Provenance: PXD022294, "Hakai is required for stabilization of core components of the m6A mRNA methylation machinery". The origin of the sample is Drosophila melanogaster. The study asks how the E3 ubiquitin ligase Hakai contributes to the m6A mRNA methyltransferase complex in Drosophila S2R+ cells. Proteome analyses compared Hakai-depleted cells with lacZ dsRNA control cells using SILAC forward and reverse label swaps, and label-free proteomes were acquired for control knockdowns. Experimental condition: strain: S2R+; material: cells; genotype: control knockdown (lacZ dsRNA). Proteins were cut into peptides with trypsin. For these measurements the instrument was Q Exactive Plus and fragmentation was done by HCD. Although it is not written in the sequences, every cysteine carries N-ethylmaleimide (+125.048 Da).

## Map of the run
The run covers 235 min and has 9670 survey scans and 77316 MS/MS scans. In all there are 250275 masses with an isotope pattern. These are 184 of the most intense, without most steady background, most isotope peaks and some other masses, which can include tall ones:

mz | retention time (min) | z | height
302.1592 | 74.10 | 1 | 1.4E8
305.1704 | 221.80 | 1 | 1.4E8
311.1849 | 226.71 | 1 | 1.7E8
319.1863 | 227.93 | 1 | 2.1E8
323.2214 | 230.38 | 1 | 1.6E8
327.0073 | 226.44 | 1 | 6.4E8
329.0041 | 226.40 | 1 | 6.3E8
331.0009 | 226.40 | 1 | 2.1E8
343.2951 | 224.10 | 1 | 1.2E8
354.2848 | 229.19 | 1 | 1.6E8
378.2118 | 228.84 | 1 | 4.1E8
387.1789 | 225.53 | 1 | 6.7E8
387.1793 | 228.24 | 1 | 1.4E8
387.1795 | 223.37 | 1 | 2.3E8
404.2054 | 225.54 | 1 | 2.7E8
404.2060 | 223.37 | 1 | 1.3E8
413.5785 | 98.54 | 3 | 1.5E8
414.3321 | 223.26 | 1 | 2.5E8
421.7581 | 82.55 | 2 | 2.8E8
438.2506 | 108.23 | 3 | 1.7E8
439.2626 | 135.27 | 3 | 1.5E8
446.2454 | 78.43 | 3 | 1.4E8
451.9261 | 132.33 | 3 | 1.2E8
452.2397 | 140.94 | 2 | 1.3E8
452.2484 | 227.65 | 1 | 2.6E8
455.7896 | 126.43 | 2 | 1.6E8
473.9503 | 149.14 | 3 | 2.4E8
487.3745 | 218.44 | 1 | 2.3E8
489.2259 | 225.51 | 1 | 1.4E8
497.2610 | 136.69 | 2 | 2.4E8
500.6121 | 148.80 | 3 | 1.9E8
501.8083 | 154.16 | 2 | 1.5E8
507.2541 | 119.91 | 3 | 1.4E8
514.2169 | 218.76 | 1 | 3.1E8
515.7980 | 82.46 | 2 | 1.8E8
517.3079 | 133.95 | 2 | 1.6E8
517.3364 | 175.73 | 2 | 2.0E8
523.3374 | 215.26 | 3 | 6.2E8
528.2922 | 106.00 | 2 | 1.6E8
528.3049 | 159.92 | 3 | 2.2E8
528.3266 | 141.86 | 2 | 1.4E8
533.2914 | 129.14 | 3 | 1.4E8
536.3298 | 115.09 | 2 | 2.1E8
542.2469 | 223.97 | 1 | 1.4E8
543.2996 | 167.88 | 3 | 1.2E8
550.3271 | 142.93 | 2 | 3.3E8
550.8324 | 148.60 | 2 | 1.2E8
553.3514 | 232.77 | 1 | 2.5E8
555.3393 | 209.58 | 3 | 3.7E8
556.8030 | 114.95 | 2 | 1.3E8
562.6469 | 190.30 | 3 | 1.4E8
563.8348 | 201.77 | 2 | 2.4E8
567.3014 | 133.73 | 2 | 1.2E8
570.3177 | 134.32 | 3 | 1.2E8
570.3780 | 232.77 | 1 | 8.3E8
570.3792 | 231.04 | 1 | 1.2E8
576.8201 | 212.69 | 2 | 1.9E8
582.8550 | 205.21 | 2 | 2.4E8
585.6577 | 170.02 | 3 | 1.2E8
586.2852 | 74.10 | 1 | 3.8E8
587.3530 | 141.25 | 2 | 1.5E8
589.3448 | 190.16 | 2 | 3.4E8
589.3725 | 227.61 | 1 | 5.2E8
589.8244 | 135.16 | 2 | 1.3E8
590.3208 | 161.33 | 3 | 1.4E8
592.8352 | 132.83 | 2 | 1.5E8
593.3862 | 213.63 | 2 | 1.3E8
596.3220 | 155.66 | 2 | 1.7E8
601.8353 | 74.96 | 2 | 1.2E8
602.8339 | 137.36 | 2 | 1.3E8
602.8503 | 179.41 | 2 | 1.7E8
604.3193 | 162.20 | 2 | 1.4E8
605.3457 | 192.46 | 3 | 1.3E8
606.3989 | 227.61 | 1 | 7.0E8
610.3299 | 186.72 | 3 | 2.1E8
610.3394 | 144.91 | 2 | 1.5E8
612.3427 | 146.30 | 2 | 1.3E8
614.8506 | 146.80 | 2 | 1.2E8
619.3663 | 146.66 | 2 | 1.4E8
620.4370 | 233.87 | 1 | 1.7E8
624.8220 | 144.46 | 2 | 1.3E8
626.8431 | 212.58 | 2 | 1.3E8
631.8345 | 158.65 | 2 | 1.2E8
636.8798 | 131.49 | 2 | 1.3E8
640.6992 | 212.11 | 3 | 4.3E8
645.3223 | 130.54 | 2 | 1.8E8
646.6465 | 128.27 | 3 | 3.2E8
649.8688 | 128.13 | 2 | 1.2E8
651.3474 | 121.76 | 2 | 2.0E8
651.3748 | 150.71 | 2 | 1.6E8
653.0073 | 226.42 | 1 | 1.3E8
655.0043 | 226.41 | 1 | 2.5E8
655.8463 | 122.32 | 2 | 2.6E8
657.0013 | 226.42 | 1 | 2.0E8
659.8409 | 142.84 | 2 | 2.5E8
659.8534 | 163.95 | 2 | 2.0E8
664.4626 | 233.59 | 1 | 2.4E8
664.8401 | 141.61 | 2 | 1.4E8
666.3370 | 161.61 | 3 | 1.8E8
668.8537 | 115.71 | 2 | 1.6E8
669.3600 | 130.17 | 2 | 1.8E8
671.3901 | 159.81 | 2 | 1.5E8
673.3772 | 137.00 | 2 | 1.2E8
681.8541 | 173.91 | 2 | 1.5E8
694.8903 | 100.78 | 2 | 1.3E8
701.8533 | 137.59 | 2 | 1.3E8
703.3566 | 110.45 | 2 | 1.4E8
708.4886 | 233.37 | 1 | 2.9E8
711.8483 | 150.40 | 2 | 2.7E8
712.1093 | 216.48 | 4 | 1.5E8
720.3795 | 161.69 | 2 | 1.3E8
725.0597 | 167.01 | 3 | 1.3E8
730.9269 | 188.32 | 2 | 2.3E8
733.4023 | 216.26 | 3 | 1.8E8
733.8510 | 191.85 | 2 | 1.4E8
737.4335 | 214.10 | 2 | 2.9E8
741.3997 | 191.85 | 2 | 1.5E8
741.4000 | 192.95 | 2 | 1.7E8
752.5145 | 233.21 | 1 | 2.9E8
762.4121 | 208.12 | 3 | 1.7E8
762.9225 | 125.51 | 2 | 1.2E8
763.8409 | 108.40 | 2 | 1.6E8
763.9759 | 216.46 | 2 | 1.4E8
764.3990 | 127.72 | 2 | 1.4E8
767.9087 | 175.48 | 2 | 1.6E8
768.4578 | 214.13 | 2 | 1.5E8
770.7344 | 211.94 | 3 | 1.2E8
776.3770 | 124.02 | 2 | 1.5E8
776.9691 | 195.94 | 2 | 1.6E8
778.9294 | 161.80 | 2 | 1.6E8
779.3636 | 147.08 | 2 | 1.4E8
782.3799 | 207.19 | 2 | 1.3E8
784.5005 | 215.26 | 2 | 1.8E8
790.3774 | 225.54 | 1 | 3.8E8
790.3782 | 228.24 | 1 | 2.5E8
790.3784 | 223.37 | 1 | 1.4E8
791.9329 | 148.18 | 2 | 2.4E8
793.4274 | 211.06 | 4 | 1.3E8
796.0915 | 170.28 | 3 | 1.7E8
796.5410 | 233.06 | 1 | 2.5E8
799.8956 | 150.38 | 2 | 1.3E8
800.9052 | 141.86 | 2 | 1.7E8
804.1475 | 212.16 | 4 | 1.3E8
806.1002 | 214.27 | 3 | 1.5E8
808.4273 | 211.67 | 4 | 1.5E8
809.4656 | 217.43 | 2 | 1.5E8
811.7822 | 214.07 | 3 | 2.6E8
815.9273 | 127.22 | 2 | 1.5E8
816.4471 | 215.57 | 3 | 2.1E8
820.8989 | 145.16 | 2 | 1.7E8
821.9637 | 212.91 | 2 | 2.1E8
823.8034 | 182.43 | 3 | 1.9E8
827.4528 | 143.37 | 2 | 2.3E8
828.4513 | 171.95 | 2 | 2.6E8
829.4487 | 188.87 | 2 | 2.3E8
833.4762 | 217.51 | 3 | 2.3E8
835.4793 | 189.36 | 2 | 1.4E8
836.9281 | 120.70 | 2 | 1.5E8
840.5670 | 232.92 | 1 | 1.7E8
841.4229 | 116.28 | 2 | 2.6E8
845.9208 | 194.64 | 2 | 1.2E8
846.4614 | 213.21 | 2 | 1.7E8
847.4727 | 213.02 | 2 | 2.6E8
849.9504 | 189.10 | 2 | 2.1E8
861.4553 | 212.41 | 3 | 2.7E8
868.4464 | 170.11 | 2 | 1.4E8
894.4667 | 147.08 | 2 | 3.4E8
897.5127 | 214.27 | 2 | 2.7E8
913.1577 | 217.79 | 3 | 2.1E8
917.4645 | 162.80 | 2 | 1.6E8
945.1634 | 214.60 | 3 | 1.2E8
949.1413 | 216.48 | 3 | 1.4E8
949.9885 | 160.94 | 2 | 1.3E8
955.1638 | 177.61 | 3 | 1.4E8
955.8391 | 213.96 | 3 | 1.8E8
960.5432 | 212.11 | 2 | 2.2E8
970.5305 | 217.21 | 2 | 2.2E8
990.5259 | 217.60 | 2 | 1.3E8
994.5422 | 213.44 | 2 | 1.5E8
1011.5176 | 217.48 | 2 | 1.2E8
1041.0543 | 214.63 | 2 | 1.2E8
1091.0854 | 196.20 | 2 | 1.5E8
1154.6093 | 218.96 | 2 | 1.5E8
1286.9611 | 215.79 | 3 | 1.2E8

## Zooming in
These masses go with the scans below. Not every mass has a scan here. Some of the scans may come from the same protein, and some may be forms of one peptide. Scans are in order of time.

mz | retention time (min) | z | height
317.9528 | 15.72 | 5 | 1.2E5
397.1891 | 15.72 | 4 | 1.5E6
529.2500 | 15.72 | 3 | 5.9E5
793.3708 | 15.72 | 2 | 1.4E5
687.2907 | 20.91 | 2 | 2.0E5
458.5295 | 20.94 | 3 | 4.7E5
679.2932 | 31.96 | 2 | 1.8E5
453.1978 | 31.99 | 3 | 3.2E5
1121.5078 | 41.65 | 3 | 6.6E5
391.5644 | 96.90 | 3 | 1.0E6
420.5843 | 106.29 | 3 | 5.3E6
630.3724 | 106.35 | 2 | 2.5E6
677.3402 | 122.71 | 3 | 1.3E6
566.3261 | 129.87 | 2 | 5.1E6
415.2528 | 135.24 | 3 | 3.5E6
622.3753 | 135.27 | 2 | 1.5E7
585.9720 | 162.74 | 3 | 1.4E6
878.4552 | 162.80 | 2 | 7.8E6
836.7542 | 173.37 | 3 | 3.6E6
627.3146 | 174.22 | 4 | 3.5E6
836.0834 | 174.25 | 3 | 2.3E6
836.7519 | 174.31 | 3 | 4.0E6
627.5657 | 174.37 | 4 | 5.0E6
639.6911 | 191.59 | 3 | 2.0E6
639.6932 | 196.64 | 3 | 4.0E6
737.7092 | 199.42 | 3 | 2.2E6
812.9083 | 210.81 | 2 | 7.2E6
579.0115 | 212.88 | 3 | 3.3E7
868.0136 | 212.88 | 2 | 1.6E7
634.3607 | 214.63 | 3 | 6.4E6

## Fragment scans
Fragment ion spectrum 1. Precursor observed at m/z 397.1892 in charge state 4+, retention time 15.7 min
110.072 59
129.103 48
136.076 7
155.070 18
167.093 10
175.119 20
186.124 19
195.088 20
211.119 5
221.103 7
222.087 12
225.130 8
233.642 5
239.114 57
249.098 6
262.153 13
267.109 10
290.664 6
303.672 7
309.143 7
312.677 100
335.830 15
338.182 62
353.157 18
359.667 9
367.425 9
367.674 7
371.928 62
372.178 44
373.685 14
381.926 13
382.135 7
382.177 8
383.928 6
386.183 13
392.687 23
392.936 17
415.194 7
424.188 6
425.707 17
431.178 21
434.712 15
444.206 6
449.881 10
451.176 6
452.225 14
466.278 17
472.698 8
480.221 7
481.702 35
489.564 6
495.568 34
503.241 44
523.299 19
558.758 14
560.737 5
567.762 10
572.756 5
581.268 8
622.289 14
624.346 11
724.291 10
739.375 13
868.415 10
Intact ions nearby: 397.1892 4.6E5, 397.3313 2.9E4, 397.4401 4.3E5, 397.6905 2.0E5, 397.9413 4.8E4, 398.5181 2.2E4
Match: THNVEHEDTGKYR, almost certain
Matched peaks:
110.072 → imm H
136.076 → imm Y
175.119 → y1
186.124 → int. GK
211.119 → a2
221.103 → b2-H2O
225.130 → y3-NH3++
233.642 → y3++
239.114 → b2
249.098 → int. EH-H2O
262.153 → y4++
267.109 → int. EH
303.672 → y5-H2O++
312.677 → y5++
335.830 → y8+++
338.182 → y2
353.157 → b3
359.667 → b6++
371.928 → y12++++
372.178 → y12++++ M+1
382.135 → int. HED
392.687 → parent-H2O++++
392.936 → parent-NH3++++
424.188 → b7++
425.707 → y7-H2O++
434.712 → y7++
449.881 → y11+++
452.225 → b4
466.278 → y3
472.698 → b8-H2O++
480.221 → int. HNVE
481.702 → b8++
495.568 → y12+++
503.241 → y8++
523.299 → y4
558.758 → y9-H2O++
560.737 → b10++
567.762 → y9++
581.268 → b5
624.346 → y5
739.375 → y6
868.415 → y7

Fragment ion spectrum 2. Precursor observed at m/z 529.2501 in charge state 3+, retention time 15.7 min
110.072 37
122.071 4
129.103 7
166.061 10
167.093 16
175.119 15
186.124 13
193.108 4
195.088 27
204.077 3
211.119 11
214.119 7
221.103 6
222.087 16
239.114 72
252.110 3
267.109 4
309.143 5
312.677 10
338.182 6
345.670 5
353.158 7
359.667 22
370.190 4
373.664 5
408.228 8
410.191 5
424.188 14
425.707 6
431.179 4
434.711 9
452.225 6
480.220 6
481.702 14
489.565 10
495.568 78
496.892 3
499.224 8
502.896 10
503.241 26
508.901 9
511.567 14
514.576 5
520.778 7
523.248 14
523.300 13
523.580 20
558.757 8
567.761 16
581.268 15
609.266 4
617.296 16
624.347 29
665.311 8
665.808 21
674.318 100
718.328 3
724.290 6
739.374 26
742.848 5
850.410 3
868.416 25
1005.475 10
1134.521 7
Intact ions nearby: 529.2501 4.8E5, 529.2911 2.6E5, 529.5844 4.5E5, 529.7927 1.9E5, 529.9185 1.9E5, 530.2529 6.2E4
Same neutral mass as scan 1, at another charge and at about the same time. The peaks in common include that scan's y5, y5++, y6, y7, y7++, y8++, y9++ and y12+++.
Match: THNVEHEDTGKYR, almost certain
Matched peaks:
110.072 → imm H
175.119 → y1
186.124 → int. GK
211.119 → a2
214.119 → int. NV
221.103 → b2-H2O
239.114 → b2
252.110 → int. HN
267.109 → int. EH
312.677 → y5++
338.182 → y2
353.158 → b3
359.667 → b6++
370.190 → y6++
424.188 → b7++
425.707 → y7-H2O++
434.711 → y7++
452.225 → b4
480.220 → int. HNVE
481.702 → b8++
495.568 → y12+++
503.241 → y8++
523.248 → parent-H2O+++
523.300 → y4
523.580 → parent-NH3+++
558.757 → y9-H2O++
567.761 → y9++
581.268 → b5
617.296 → y10++
624.347 → y5
665.311 → y11-H2O++
665.808 → y11-NH3++
674.318 → y11++
718.328 → b6
739.374 → y6
742.848 → y12++
850.410 → y7-H2O
868.416 → y7
1005.475 → y8
1134.521 → y9

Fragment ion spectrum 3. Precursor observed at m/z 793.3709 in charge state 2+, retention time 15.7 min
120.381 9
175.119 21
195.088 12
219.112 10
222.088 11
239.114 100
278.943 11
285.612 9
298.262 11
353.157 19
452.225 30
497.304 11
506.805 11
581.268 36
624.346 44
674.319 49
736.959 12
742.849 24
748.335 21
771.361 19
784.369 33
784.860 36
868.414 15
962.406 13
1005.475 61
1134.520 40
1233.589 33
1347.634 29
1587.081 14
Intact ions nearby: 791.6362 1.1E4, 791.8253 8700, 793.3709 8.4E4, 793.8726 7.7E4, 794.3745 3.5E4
The same neutral mass as scan 1, at another charge and at about the same time. The peaks in common include that scan's b2, b3, b4, b5, y1, y5 and y7.
Match: THNVEHEDTGKYR, almost certain
Matched peaks:
175.119 → y1
239.114 → b2
353.157 → b3
452.225 → b4
581.268 → b5
624.346 → y5
674.319 → y11++
742.849 → y12++
784.369 → parent-H2O++
784.860 → parent-NH3++
868.414 → y7
1005.475 → y8
1134.520 → y9
1233.589 → y10
1347.634 → y11

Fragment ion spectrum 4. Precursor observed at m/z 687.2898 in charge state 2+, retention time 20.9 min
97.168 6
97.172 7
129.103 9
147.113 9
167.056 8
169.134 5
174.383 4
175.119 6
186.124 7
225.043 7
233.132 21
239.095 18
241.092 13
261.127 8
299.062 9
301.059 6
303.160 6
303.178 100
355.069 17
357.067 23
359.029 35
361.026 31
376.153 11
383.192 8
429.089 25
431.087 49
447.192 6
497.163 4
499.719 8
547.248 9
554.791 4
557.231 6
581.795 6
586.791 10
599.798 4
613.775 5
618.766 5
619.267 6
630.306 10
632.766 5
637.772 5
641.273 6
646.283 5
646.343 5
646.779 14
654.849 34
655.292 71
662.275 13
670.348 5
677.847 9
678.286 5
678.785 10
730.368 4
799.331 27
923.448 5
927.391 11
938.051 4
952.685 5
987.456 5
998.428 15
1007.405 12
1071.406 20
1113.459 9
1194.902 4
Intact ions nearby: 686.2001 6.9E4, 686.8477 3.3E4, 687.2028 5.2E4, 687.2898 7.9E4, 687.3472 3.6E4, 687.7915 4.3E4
Match: M(ox)LDAQHDEDQR, almost certain
Matched peaks:
175.119 → y1
233.132 → a2
261.127 → b2
303.178 → y2
376.153 → b3
383.192 → b4-CH4SO
447.192 → b4
497.163 → int. HDED
499.719 → y8++
547.248 → y4
557.231 → y9++
613.775 → y10++
655.292 → parent-CH4SO++
662.275 → y5
678.286 → parent-H2O++
678.785 → parent-NH3++
799.331 → y6
927.391 → y7
998.428 → y8
1007.405 → b9-CH4SO
1071.406 → b9
1113.459 → y9

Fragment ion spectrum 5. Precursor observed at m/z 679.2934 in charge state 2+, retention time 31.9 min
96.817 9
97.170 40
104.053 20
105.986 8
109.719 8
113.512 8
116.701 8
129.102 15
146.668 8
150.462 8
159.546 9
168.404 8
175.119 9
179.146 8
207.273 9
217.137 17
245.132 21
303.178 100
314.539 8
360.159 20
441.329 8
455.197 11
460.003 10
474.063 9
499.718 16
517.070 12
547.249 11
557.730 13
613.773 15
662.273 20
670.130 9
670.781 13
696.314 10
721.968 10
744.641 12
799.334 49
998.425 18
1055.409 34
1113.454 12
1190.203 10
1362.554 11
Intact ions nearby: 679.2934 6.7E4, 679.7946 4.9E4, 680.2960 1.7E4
Relative to scan 4, this peptide measures about 15.99 Da lighter. The peaks in common include scan 4's y2, y4, y5, y6, y8, y8++, y9 and y10++. Moved by the same mass: scan 4's b2 to 245.132, b3 to 360.159, b9 to 1055.409.
Match: MLDAQHDEDQR, almost certain
Matched peaks:
104.053 → imm M
175.119 → y1
217.137 → a2
245.132 → b2
303.178 → y2
360.159 → b3
455.197 → y7-H2O++
499.718 → y8++
547.249 → y4
613.773 → y10++
662.273 → y5
670.781 → parent-NH3++
696.314 → b6
799.334 → y6
998.425 → y8
1055.409 → b9
1113.454 → y9

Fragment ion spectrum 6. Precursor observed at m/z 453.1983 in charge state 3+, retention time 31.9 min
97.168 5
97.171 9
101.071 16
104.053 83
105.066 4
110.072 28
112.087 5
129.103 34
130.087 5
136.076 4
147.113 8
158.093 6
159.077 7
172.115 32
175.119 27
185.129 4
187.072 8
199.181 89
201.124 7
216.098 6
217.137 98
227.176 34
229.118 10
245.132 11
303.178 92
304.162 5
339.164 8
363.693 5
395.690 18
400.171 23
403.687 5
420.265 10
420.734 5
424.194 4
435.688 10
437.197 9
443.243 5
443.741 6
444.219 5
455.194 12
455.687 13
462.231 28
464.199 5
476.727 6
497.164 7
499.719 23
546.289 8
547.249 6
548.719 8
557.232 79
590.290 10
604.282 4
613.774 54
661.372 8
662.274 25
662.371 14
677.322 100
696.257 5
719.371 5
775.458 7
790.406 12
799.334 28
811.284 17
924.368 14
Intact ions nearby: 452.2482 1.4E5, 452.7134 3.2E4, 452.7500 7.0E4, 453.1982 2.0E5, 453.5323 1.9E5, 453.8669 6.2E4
The same neutral mass as scan 5, in a different charge state and at about the same time. Shared peaks include scan 5's b2, y1, y2, y4, y5, y6, y8++ and y10++.
Match: MLDAQHDEDQR, almost certain
Matched peaks:
101.071 → imm Q
104.053 → imm M
110.072 → imm H
112.087 → imm R-NH3
158.093 → y1-NH3
159.077 → int. DA-CO
175.119 → y1
187.072 → int. DA
201.124 → int. LD-CO
217.137 → a2
229.118 → int. LD
245.132 → b2
303.178 → y2
400.171 → y6++
455.194 → y7-H2O++
455.687 → y7-NH3++
464.199 → y7++
497.164 → int. HDED
499.719 → y8++
547.249 → y4
548.719 → y9-NH3++
557.232 → y9++
613.774 → y10++
662.274 → y5
799.334 → y6
Further peaks fit a co-eluting peptide: LLSQGTER (2+), giving b2 227.176, y2 304.162, y4 462.231, y5 590.290, y6 677.322, y7 790.406

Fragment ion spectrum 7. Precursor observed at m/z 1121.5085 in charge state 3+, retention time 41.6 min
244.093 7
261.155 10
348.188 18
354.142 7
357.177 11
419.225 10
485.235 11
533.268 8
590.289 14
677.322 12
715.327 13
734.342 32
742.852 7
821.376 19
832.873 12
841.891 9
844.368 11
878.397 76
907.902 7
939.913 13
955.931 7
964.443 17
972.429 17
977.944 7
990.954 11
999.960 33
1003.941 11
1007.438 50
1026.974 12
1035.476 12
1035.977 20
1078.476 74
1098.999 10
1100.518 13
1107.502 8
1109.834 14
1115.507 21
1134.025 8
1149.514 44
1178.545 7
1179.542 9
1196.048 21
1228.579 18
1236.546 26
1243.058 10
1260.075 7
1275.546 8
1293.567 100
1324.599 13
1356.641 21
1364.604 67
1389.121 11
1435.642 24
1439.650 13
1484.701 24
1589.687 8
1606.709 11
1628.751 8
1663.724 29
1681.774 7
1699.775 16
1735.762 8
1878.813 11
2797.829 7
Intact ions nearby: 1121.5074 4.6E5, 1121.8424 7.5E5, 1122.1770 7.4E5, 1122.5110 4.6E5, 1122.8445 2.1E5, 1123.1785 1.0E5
Match: LAGDQTEEQKQQQGSAGGNAAGSAAEGSGSGNASNK, almost certain
Matched peaks:
244.093 → int. DQ
261.155 → y2
348.188 → y3
357.177 → b4
419.225 → y4
485.235 → b5
533.268 → y5
590.289 → y6
677.322 → y7
715.327 → b7
734.342 → y8
742.852 → b13++
821.376 → y9
841.891 → b16-NH3++
844.368 → b8
878.397 → y10
939.913 → y23++
955.931 → b19-NH3++
964.443 → b19++
972.429 → b9
990.954 → b20-H2O++
999.960 → b20++
1003.941 → y24++
1007.438 → y11
1026.974 → b21-NH3++
1035.476 → b21++
1035.977 → b21++ M+1
1078.476 → y12
1098.999 → b23-NH3++
1100.518 → b10
1107.502 → b23++
1115.507 → parent-H2O+++
1134.025 → b24-H2O++
1149.514 → y13
1178.545 → b25++
1196.048 → y27++
1228.579 → b11
1236.546 → y14
1243.058 → b26++
1260.075 → y28++
1275.546 → y15-H2O
1293.567 → y15
1324.599 → y29++
1356.641 → b12
1364.604 → y16
1389.121 → y30++
1435.642 → y17
1439.650 → y31++
1484.701 → b13
1589.687 → y34++
1606.709 → y19
1628.751 → b15
1663.724 → y20
1681.774 → b16-H2O
1699.775 → b16
1878.813 → y23

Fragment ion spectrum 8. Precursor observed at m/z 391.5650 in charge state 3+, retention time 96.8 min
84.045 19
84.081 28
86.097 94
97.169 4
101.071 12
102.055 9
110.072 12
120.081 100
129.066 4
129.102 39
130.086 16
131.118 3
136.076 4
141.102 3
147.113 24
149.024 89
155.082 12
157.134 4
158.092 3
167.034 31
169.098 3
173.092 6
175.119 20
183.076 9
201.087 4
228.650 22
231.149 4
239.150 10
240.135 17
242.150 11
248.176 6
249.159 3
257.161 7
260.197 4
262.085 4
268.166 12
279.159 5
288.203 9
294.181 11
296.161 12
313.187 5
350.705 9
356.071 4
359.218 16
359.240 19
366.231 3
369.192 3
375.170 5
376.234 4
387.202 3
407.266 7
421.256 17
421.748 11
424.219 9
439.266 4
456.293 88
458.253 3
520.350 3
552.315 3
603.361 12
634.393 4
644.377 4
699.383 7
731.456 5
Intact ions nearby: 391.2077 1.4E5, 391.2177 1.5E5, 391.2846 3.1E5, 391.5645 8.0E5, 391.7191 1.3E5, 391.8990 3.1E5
Match: EAIQKFPALR, almost certain
Matched peaks:
84.045 → imm E-H2O
84.081 → imm K-NH3
86.097 → imm L/I
101.071 → imm Q
102.055 → a1
120.081 → imm F
141.102 → int. PA-CO
158.092 → y1-NH3
169.098 → int. PA
173.092 → a2
175.119 → y1
183.076 → b2-H2O
201.087 → b2
228.650 → y4++
242.150 → int. IQ
257.161 → int. QK
288.203 → y2
296.161 → b3-H2O
313.187 → int. AIQ
359.240 → y3
366.231 → y6++
421.748 → y7-NH3++
424.219 → b4-H2O
439.266 → y4-NH3
456.293 → y4
552.315 → b5-H2O
603.361 → y5
699.383 → b6-H2O
731.456 → y6

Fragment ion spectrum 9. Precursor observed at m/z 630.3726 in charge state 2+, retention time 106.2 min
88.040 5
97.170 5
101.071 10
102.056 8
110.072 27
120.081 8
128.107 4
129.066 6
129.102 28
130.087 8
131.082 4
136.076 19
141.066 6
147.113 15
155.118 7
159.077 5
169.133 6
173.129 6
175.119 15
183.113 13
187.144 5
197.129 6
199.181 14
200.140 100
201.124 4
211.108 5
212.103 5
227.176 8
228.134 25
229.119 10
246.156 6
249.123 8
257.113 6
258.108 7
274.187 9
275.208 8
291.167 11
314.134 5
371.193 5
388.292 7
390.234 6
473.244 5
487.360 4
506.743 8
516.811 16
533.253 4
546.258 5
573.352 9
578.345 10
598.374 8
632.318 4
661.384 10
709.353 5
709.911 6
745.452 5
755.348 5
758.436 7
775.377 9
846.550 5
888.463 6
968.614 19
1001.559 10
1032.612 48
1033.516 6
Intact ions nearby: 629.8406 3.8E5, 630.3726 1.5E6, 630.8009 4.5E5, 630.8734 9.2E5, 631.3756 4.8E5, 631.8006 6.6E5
Match: NIGEM(ox)VLVLKK, almost certain
Matched peaks:
102.056 → imm E
129.102 → y1-H2O
130.087 → y1-NH3
147.113 → y1
200.140 → a2
211.108 → b2-NH3
228.134 → b2
275.208 → y2
388.292 → y3
487.360 → y4
516.811 → y9++
573.352 → y10++
598.374 → parent-CH4SO++
846.550 → y7
968.614 → y9-CH4SO
1032.612 → y9

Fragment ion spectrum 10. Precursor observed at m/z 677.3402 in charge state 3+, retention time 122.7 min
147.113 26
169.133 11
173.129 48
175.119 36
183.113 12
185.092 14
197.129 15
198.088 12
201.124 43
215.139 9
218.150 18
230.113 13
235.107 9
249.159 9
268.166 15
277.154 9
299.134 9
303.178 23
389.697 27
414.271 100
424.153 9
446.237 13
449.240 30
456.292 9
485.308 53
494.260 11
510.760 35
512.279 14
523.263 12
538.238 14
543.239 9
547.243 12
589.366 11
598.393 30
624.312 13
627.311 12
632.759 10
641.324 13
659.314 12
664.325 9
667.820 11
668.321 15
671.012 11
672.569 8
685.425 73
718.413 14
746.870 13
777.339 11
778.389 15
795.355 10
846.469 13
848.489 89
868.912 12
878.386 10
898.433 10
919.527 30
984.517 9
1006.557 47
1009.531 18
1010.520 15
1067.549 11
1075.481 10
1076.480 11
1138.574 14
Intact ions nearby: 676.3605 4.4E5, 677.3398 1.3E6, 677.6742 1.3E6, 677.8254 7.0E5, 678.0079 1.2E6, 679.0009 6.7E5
Match: VTSDGTYATQSAYSLAPVAK, almost certain
Matched peaks:
147.113 → y1
169.133 → int. PV-CO
173.129 → a2
183.113 → b2-H2O
197.129 → int. PV
201.124 → b2
218.150 → y2
230.113 → int. TQ
235.107 → int. YA
268.166 → int. APV
414.271 → y4
485.308 → y5
543.239 → b6-H2O
598.393 → y6
685.425 → y7
777.339 → b8-H2O
795.355 → b8
848.489 → y8
878.386 → b9-H2O
919.527 → y9
1006.557 → y10

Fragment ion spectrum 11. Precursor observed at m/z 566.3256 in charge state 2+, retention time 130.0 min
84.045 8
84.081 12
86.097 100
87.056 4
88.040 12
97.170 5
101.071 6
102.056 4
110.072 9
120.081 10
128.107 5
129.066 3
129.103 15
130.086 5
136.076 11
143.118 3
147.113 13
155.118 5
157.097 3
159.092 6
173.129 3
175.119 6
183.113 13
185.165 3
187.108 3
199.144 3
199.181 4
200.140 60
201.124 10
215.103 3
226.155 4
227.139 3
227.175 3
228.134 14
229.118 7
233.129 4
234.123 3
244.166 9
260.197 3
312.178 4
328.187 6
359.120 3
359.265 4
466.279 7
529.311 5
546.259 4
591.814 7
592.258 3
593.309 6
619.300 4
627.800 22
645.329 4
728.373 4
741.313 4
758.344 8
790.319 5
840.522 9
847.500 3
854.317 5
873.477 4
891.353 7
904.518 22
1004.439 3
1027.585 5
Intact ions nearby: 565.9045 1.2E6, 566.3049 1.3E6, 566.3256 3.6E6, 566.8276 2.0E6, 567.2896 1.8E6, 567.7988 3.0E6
Relative to scan 9, this peptide measures about 128.09 Da lighter. Shared peaks include that scan's b2 and y1. Shifted by that mass: that scan's y3 to 260.197 (y2 here), y4 to 359.265 (y3 here), y9 to 904.518 (y8 here).
Match: NIGEM(ox)VLVLK, almost certain
Matched peaks:
84.045 → imm E-H2O
84.081 → imm K-NH3
86.097 → imm L/I
87.056 → a1
102.056 → imm E
129.103 → y1-H2O
130.086 → y1-NH3
147.113 → y1
200.140 → a2
228.134 → b2
260.197 → y2
359.265 → y3
840.522 → y8-CH4SO
847.500 → y7
904.518 → y8

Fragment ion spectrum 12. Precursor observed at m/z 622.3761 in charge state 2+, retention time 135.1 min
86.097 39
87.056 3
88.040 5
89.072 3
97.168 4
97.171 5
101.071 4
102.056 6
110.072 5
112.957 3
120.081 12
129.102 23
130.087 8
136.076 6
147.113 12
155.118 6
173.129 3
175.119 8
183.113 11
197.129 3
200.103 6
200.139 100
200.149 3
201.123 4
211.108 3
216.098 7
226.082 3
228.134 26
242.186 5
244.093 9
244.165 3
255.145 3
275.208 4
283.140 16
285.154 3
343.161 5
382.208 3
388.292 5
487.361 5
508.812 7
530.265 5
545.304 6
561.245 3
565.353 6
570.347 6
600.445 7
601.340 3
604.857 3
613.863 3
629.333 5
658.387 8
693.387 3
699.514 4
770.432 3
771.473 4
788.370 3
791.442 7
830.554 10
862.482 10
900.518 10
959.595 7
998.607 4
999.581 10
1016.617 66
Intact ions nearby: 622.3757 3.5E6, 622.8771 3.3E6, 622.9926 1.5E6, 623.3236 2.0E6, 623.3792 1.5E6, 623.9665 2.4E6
Against scan 9, the neutral mass is about 15.99 Da lighter. Shared peaks include scan 9's b2, y1, y2, y3 and y4. Moved by the same mass, divided by the ion's charge: scan 9's y7 to 830.554, y9 to 1016.617, y9++ to 508.812, y10++ to 565.353.
Match: NIGEMVLVLKK, almost certain
Matched peaks:
86.097 → imm L/I
87.056 → a1
102.056 → imm E
129.102 → y1-H2O
130.087 → y1-NH3
147.113 → y1
200.139 → a2
211.108 → b2-NH3
228.134 → b2
242.186 → int. LK
275.208 → y2
285.154 → b3
388.292 → y3
487.361 → y4
508.812 → y9++
565.353 → y10++
600.445 → y5
613.863 → parent-NH3++
699.514 → y6
830.554 → y7
959.595 → y8
998.607 → y9-H2O
1016.617 → y9

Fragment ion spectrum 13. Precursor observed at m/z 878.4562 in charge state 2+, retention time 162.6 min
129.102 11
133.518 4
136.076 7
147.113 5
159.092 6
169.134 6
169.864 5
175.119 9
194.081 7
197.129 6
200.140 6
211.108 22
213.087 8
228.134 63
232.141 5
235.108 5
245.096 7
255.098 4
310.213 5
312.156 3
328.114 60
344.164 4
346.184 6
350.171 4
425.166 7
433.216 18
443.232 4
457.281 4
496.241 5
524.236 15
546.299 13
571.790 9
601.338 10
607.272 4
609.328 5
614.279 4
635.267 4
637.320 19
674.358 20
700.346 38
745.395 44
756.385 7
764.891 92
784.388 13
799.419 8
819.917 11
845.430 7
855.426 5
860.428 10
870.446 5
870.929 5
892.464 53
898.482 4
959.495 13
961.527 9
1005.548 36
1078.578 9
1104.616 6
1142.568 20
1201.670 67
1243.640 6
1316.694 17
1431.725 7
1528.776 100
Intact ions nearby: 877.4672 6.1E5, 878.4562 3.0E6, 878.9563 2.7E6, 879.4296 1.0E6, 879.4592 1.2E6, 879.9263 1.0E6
Match: VQPDDPVLFAQLSNGR, almost certain
Matched peaks:
169.134 → int. PV-CO
175.119 → y1
197.129 → int. PV
200.140 → a2
211.108 → b2-NH3
213.087 → int. PD
228.134 → b2
232.141 → y2
310.213 → int. PVL
312.156 → int. DPV
328.114 → int. PDD
346.184 → y3
425.166 → int. PDDP
433.216 → y4
457.281 → int. PVLF
524.236 → int. PDDPV
546.299 → y5
601.338 → y11++
635.267 → b6-NH3
637.320 → int. PDDPVL
674.358 → y6
745.395 → y7
756.385 → y14-NH3++
764.891 → y14++
819.917 → y15-H2O++
892.464 → y8
1005.548 → y9
1104.616 → y10
1201.670 → y11
1316.694 → y12
1431.725 → y13
1528.776 → y14

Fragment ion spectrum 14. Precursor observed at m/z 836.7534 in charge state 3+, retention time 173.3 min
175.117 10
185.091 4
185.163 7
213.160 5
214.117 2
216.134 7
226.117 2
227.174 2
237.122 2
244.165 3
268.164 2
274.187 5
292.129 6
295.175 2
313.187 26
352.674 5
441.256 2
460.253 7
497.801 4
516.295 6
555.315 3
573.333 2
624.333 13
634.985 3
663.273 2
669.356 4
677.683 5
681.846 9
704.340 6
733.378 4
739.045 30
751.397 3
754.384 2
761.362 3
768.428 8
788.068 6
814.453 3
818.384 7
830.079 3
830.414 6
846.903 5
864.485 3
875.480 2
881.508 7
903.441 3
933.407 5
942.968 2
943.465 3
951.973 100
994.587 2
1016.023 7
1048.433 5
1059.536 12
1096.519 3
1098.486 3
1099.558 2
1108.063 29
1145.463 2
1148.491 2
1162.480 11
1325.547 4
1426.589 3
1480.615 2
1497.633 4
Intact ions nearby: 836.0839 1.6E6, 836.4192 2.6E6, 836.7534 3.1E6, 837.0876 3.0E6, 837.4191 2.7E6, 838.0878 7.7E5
Match: SGFPSKPITNDDTDRIFVCLR picked at isotope +2, almost certain
Matched peaks:
175.117 → y1
185.091 → int. PS
216.134 → int. SK
292.129 → b3
295.175 → int. PSK-H2O
313.187 → int. PSK
460.253 → int. FPSK
516.295 → y7++
624.333 → y9++
681.846 → y10++
739.045 → y18+++
788.068 → y19+++
814.453 → b8
830.079 → parent-H2O+++
830.414 → parent-NH3+++
846.903 → y13++
875.480 → y6
903.441 → y14++
942.968 → y15-H2O++
943.465 → y15-NH3++
951.973 → y15++
1016.023 → y16++
1059.536 → y17++
1099.558 → y18-NH3++
1108.063 → y18++

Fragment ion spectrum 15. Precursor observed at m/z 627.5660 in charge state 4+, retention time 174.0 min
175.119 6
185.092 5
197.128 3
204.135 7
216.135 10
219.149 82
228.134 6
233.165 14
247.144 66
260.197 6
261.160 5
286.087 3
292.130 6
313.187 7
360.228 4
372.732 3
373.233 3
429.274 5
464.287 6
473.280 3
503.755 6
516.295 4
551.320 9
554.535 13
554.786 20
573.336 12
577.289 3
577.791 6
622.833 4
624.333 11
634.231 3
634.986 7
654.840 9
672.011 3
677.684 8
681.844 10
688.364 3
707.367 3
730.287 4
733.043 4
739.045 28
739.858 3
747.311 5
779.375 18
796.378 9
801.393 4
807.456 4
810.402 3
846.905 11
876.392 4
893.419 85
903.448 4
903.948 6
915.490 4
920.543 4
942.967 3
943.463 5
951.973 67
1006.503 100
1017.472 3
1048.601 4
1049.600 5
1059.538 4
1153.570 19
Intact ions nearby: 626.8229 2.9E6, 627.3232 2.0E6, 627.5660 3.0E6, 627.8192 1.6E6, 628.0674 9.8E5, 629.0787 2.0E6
Match: SGFPSKPITNDDTDRIFVCLR picked at isotope +1, almost certain
Matched peaks:
175.119 → y1
292.130 → b3
313.187 → int. PSK
360.228 → int. IFV
516.295 → y7++
554.535 → y18++++
554.786 → y18++++ M+1
624.333 → y9++
634.986 → y15+++
677.684 → y16+++
681.844 → y10++
739.045 → y18+++
796.378 → y12++
846.905 → y13++
903.448 → y14++
903.948 → y14++ M+1
915.490 → b9
942.967 → y15-H2O++
943.463 → y15-NH3++
951.973 → y15++
1059.538 → y17++

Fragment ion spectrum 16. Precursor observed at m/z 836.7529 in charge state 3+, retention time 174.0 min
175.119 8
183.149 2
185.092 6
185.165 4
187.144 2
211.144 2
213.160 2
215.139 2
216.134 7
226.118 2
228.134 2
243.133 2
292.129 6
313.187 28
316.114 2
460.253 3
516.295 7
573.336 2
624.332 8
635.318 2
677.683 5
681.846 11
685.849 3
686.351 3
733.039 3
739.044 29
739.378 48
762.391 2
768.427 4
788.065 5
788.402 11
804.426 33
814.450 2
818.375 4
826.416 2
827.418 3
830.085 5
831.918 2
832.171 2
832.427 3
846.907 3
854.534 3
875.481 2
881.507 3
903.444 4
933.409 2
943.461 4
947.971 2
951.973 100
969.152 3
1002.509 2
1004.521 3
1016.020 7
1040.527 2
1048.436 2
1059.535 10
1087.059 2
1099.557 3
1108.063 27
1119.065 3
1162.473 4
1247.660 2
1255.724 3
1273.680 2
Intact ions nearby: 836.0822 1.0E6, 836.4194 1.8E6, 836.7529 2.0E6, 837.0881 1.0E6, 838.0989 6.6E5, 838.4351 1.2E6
Match: SGFPSKPITNDDTDRIFVCLR picked at isotope +2, almost certain
Matched peaks:
175.119 → y1
183.149 → int. PI-CO
185.092 → int. PS
187.144 → int. IT-CO
211.144 → int. PI
215.139 → int. IT
216.134 → int. SK
292.129 → b3
313.187 → int. PSK
460.253 → int. FPSK
516.295 → y7++
624.332 → y9++
681.846 → y10++
739.044 → y18+++
739.378 → y18+++ M+1
762.391 → y5
788.065 → y19+++
788.402 → y19+++ M+1
814.450 → b8
830.085 → parent-H2O+++
846.907 → y13++
875.481 → y6
903.444 → y14++
943.461 → y15-NH3++
951.973 → y15++
1016.020 → y16++
1059.535 → y17++
1099.557 → y18-NH3++
1108.063 → y18++
1247.660 → y9

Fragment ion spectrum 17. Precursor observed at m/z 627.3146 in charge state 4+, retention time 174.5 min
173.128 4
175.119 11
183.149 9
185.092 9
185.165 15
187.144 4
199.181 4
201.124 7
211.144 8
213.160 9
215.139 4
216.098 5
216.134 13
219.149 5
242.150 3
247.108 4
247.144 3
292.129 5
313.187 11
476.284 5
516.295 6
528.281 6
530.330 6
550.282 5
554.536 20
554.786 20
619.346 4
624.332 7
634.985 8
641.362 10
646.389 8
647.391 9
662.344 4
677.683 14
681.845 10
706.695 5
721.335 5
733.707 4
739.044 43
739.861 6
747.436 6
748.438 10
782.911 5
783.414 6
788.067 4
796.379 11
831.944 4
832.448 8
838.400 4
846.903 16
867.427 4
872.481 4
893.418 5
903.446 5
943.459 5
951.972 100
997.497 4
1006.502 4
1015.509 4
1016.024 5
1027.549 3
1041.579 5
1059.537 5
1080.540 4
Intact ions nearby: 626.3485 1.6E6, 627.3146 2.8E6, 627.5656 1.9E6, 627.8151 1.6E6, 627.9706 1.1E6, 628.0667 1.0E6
Match: SGFPSKPITNDDTDRIFVCLR, almost certain
Matched peaks:
175.119 → y1
183.149 → int. PI-CO
185.092 → int. PS
187.144 → int. IT-CO
211.144 → int. PI
215.139 → int. IT
216.098 → int. TN
216.134 → int. SK
219.149 → int. FV-CO
247.144 → int. FV
292.129 → b3
313.187 → int. PSK
516.295 → y7++
554.536 → y18++++
554.786 → y18++++ M+1
624.332 → y9++
634.985 → y15+++
677.683 → y16+++
681.845 → y10++
706.695 → y17+++
739.044 → y18+++
788.067 → y19+++
796.379 → y12++
846.903 → y13++
903.446 → y14++
943.459 → y15-NH3++
951.972 → y15++
1016.024 → y16++
1059.537 → y17++

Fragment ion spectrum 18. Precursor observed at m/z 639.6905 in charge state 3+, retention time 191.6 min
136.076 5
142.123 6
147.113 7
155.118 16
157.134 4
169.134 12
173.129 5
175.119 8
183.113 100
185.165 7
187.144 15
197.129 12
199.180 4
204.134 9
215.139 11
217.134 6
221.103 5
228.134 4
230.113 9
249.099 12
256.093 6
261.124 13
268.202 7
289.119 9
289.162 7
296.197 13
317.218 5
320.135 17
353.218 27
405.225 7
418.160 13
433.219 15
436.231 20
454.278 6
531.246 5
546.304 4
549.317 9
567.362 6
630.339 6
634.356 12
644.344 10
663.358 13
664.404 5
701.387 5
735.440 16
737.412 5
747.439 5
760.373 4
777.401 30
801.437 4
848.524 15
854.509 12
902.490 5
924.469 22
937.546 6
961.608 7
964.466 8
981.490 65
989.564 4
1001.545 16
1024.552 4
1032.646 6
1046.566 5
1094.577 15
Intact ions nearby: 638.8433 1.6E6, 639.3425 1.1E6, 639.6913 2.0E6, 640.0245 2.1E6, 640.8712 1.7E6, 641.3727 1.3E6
Match: LTTQVM(ox)LIM(ox)SSILHLGK, highly likely
Matched peaks:
147.113 → y1
187.144 → a2
197.129 → b2-H2O
204.134 → y2
215.139 → b2
317.218 → y3
454.278 → y4
567.362 → y5
737.412 → y13++
801.437 → y14++
854.509 → y8
902.490 → y16++
937.546 → y9-CH4SO
1001.545 → y9

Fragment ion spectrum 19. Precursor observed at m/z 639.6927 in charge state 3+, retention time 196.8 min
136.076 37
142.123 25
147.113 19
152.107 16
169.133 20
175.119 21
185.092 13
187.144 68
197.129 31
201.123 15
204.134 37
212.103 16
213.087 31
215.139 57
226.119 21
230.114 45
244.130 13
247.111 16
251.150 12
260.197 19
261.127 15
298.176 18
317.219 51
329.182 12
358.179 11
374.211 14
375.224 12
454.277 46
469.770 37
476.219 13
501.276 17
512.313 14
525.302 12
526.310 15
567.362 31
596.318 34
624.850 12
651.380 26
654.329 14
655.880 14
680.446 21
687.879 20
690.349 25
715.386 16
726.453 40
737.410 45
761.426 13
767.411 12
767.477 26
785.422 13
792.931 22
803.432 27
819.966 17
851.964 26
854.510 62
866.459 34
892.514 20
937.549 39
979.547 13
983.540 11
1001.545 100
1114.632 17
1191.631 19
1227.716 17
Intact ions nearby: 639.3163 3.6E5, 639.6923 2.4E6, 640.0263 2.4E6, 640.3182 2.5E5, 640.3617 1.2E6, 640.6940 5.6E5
Same precursor as scan 18, but 5 min later. Shared peaks include that scan's y1, y2, y3, y4, y5, y8, y9 and y13++.
Match: LTTQVM(ox)LIM(ox)SSILHLGK, almost certain
Matched peaks:
147.113 → y1
187.144 → a2
197.129 → b2-H2O
201.123 → int. SI
204.134 → y2
212.103 → int. TQ-H2O
215.139 → b2
230.114 → int. TQ
247.111 → int. VM(ox)
251.150 → int. LH
261.127 → int. M(ox)L
298.176 → b3-H2O
317.219 → y3
329.182 → int. TQV
374.211 → int. M(ox)LI
454.277 → y4
476.219 → int. TQVM(ox)
501.276 → y9++
525.302 → b5-H2O
567.362 → y5
655.880 → y12-CH4SO++
680.446 → y6
687.879 → y12++
690.349 → b6
737.410 → y13++
767.477 → y7
785.422 → b7-H2O
792.931 → y14-NH3++
803.432 → b7
819.966 → y15-CH4SO++
851.964 → y15++
854.510 → y8
937.549 → y9-CH4SO
983.540 → y9-H2O
1001.545 → y9
1114.632 → y10
1227.716 → y11

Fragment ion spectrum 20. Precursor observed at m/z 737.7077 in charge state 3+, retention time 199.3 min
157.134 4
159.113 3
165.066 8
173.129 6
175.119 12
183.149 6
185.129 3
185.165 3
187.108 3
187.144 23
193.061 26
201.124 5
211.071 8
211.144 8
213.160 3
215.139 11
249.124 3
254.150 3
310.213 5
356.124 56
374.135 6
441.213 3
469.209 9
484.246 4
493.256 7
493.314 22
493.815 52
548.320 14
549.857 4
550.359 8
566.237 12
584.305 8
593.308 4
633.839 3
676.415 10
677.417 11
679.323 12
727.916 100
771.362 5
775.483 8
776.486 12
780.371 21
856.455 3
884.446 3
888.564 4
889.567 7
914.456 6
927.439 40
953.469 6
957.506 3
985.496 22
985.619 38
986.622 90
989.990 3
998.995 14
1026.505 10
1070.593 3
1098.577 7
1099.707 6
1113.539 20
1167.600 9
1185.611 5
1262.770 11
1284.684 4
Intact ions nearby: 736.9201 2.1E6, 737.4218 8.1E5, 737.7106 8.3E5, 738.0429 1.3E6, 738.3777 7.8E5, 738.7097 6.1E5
Match: TLSERTPEAISVFTLYCR, almost certain
Matched peaks:
175.119 → y1
187.144 → a2
215.139 → b2
484.246 → b9-H2O++
493.256 → b9++
566.237 → y3
584.305 → b11-H2O++
593.308 → b11++
633.839 → b12-H2O++
679.323 → y4
780.371 → y5
914.456 → b8
927.439 → y6
957.506 → a9
985.496 → b9
989.990 → y16-H2O++
998.995 → y16++
1026.505 → y7
1098.577 → b10
1113.539 → y8
1167.600 → b11-H2O
1185.611 → b11
1284.684 → b12

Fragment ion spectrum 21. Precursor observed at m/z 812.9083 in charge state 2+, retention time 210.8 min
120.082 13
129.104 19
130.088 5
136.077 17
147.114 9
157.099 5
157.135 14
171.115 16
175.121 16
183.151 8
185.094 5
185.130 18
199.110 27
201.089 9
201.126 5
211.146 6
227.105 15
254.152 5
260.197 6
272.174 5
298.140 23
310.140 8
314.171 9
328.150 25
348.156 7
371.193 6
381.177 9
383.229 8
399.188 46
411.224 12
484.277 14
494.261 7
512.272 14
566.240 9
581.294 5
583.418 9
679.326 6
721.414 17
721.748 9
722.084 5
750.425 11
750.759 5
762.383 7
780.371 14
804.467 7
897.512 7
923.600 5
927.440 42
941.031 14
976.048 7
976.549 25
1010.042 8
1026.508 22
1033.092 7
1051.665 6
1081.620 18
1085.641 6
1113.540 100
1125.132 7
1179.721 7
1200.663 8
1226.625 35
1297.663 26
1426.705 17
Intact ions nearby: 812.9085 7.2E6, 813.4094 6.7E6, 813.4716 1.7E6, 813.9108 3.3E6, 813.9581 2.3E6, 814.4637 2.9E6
Relative to scan 20, this peptide measures about 586.30 Da lighter. Shared peaks include that scan's y1, y3, y4, y5, y6, y7 and y8. Shifted by that mass: scan 20's b8 to 328.150 (b3 here), b9 to 399.188 (b4 here), b10 to 512.272 (b5 here).
Match: TPEAISVFTLYCR, almost certain
Matched peaks:
120.082 → imm F
136.077 → imm Y
157.135 → int. AI-CO
171.115 → a2
175.121 → y1
185.130 → int. AI
199.110 → b2
201.089 → int. EA
201.126 → int. IS
227.105 → int. PE
298.140 → int. PEA
310.140 → b3-H2O
314.171 → int. EAI
328.150 → b3
371.193 → a4
381.177 → b4-H2O
399.188 → b4
411.224 → int. PEAI
484.277 → a5
494.261 → b5-H2O
512.272 → b5
566.240 → y3
581.294 → b6-H2O
679.326 → y4
762.383 → y12++
780.371 → y5
927.440 → y6
1026.508 → y7
1113.540 → y8
1226.625 → y9
1297.663 → y10
1426.705 → y11
Further peaks fit a co-eluting peptide: SPYVQQALLQILPR (2+), giving b2 185.094, y2 272.174, b3 348.156, y8 923.600, y9 1051.665, y10 1179.721

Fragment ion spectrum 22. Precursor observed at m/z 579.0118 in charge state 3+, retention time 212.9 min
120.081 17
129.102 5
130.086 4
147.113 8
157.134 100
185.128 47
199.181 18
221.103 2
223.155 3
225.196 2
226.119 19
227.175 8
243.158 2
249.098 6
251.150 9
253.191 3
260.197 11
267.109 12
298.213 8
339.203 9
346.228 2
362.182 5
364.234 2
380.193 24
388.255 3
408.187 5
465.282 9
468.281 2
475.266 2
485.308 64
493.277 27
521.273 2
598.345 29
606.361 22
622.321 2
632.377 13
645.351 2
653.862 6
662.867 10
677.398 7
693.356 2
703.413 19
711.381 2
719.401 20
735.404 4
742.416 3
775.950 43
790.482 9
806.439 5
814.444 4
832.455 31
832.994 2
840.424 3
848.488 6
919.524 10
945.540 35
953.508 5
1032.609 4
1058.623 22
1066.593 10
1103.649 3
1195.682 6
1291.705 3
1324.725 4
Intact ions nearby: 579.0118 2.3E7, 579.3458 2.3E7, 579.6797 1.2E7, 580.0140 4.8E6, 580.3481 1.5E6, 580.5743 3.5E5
Match: ALIIEHLIEAFPQIK, almost certain
Matched peaks:
120.081 → imm F
129.102 → y1-H2O
130.086 → y1-NH3
147.113 → y1
157.134 → a2
185.128 → b2
199.181 → int. LI-CO
223.155 → int. HL-CO
226.119 → int. PQ
227.175 → int. LI
243.158 → y4++
249.098 → int. EH-H2O
251.150 → int. HL
260.197 → y2
267.109 → int. EH
298.213 → b3
339.203 → b6++
362.182 → int. IEH-H2O
364.234 → int. HLI
380.193 → int. IEH
388.255 → y3
468.281 → y4-NH3
485.308 → y4
493.277 → int. IIEH
598.345 → y10++
632.377 → y5
653.862 → y11-H2O++
662.867 → y11++
677.398 → b6
703.413 → y6
719.401 → y12++
775.950 → y13++
790.482 → b7
814.444 → y7-H2O
832.455 → y7
945.540 → y8
1032.609 → b9
1058.623 → y9
1103.649 → b10
1195.682 → y10
1324.725 → y11

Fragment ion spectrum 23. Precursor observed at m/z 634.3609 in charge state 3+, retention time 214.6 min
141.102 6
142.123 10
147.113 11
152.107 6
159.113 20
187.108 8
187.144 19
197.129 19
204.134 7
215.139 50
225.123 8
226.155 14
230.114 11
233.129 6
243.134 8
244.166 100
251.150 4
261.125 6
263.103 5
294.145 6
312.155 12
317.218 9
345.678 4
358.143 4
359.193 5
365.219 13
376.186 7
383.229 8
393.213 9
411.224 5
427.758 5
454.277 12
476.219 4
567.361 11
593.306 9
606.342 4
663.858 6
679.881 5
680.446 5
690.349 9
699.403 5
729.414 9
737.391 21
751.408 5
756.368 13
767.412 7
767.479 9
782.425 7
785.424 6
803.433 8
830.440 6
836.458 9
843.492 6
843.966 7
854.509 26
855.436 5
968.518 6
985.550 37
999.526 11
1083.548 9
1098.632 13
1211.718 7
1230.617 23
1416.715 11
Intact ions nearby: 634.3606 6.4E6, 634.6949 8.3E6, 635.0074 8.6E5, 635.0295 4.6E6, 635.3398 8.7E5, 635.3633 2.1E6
Against scan 18, this peptide measures about 15.99 Da lighter. The peaks in common include that scan's b2, y1, y2, y3, y4, y5 and y8. Moved by the same mass, divided by the ion's charge: scan 18's y9 to 985.550, y13++ to 729.414.
Match: LTTQVM(ox)LIMSSILHLGK, almost certain
Matched peaks:
147.113 → y1
159.113 → y3++
187.108 → y2-NH3
187.144 → a2
197.129 → b2-H2O
204.134 → y2
215.139 → b2
230.114 → int. TQ
251.150 → int. LH
261.125 → int. M(ox)L
317.218 → y3
427.758 → y8++
454.277 → y4
476.219 → int. TQVM(ox)
567.361 → y5
679.881 → y12++
680.446 → y6
690.349 → b6
729.414 → y13++
767.479 → y7
785.424 → b7-H2O
803.433 → b7
843.966 → y15++
854.509 → y8
968.518 → y9-NH3
985.550 → y9
1098.632 → y10
1211.718 → y11

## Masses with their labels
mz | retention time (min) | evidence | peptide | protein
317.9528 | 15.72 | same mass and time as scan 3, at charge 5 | THNVEHEDTGKYR | betaCOP
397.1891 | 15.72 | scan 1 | THNVEHEDTGKYR | betaCOP
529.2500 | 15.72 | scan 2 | THNVEHEDTGKYR | betaCOP
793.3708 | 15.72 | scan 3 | THNVEHEDTGKYR | betaCOP
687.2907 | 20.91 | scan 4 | M(ox)LDAQHDEDQR | betaCOP
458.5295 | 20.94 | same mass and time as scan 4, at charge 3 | M(ox)LDAQHDEDQR | betaCOP
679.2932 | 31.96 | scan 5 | MLDAQHDEDQR | betaCOP
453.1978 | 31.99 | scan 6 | MLDAQHDEDQR | betaCOP
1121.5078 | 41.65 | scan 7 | LAGDQTEEQKQQQGSAGGNAAGSAAEGSGSGNASNK | betaCOP
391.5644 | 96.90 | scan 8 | EAIQKFPALR | betaCOP
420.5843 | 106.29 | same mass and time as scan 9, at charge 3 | NIGEM(ox)VLVLKK | betaCOP
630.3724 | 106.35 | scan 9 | NIGEM(ox)VLVLKK | betaCOP
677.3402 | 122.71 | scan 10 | VTSDGTYATQSAYSLAPVAK | betaCOP
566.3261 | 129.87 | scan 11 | NIGEM(ox)VLVLK | betaCOP
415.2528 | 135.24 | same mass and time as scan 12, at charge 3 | NIGEMVLVLKK | betaCOP
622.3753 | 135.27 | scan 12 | NIGEMVLVLKK | betaCOP
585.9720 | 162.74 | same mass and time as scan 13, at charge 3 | VQPDDPVLFAQLSNGR | betaCOP
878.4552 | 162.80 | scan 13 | VQPDDPVLFAQLSNGR | betaCOP
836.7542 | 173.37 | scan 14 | SGFPSKPITNDDTDRIFVCLR picked at isotope +2 | betaCOP
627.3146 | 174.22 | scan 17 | SGFPSKPITNDDTDRIFVCLR | betaCOP
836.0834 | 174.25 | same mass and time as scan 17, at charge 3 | SGFPSKPITNDDTDRIFVCLR | betaCOP
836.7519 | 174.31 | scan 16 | SGFPSKPITNDDTDRIFVCLR picked at isotope +2 | betaCOP
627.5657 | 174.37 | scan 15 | SGFPSKPITNDDTDRIFVCLR picked at isotope +1 | betaCOP
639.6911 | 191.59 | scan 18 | LTTQVM(ox)LIM(ox)SSILHLGK | betaCOP
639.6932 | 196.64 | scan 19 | LTTQVM(ox)LIM(ox)SSILHLGK | betaCOP
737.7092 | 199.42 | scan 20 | TLSERTPEAISVFTLYCR | betaCOP
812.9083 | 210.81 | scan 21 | TPEAISVFTLYCR | betaCOP
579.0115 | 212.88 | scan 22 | ALIIEHLIEAFPQIK | betaCOP
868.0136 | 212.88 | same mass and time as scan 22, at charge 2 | ALIIEHLIEAFPQIK | betaCOP
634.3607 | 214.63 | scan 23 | LTTQVM(ox)LIMSSILHLGK | betaCOP

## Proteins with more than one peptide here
- Scans 1, 2, 3, 4, 5, 6, 7, 8, 9, 10, 11, 12, 13, 14, 15, 16, 17, 18, 19, 20, 21, 22 and 23: 13 peptides of Coatomer subunit beta (betaCOP, P45437). These scans cover residues 350-360, 365-377, 423-447, 492-547, 593-648, 654-664 and 676-691 of its 964 residues.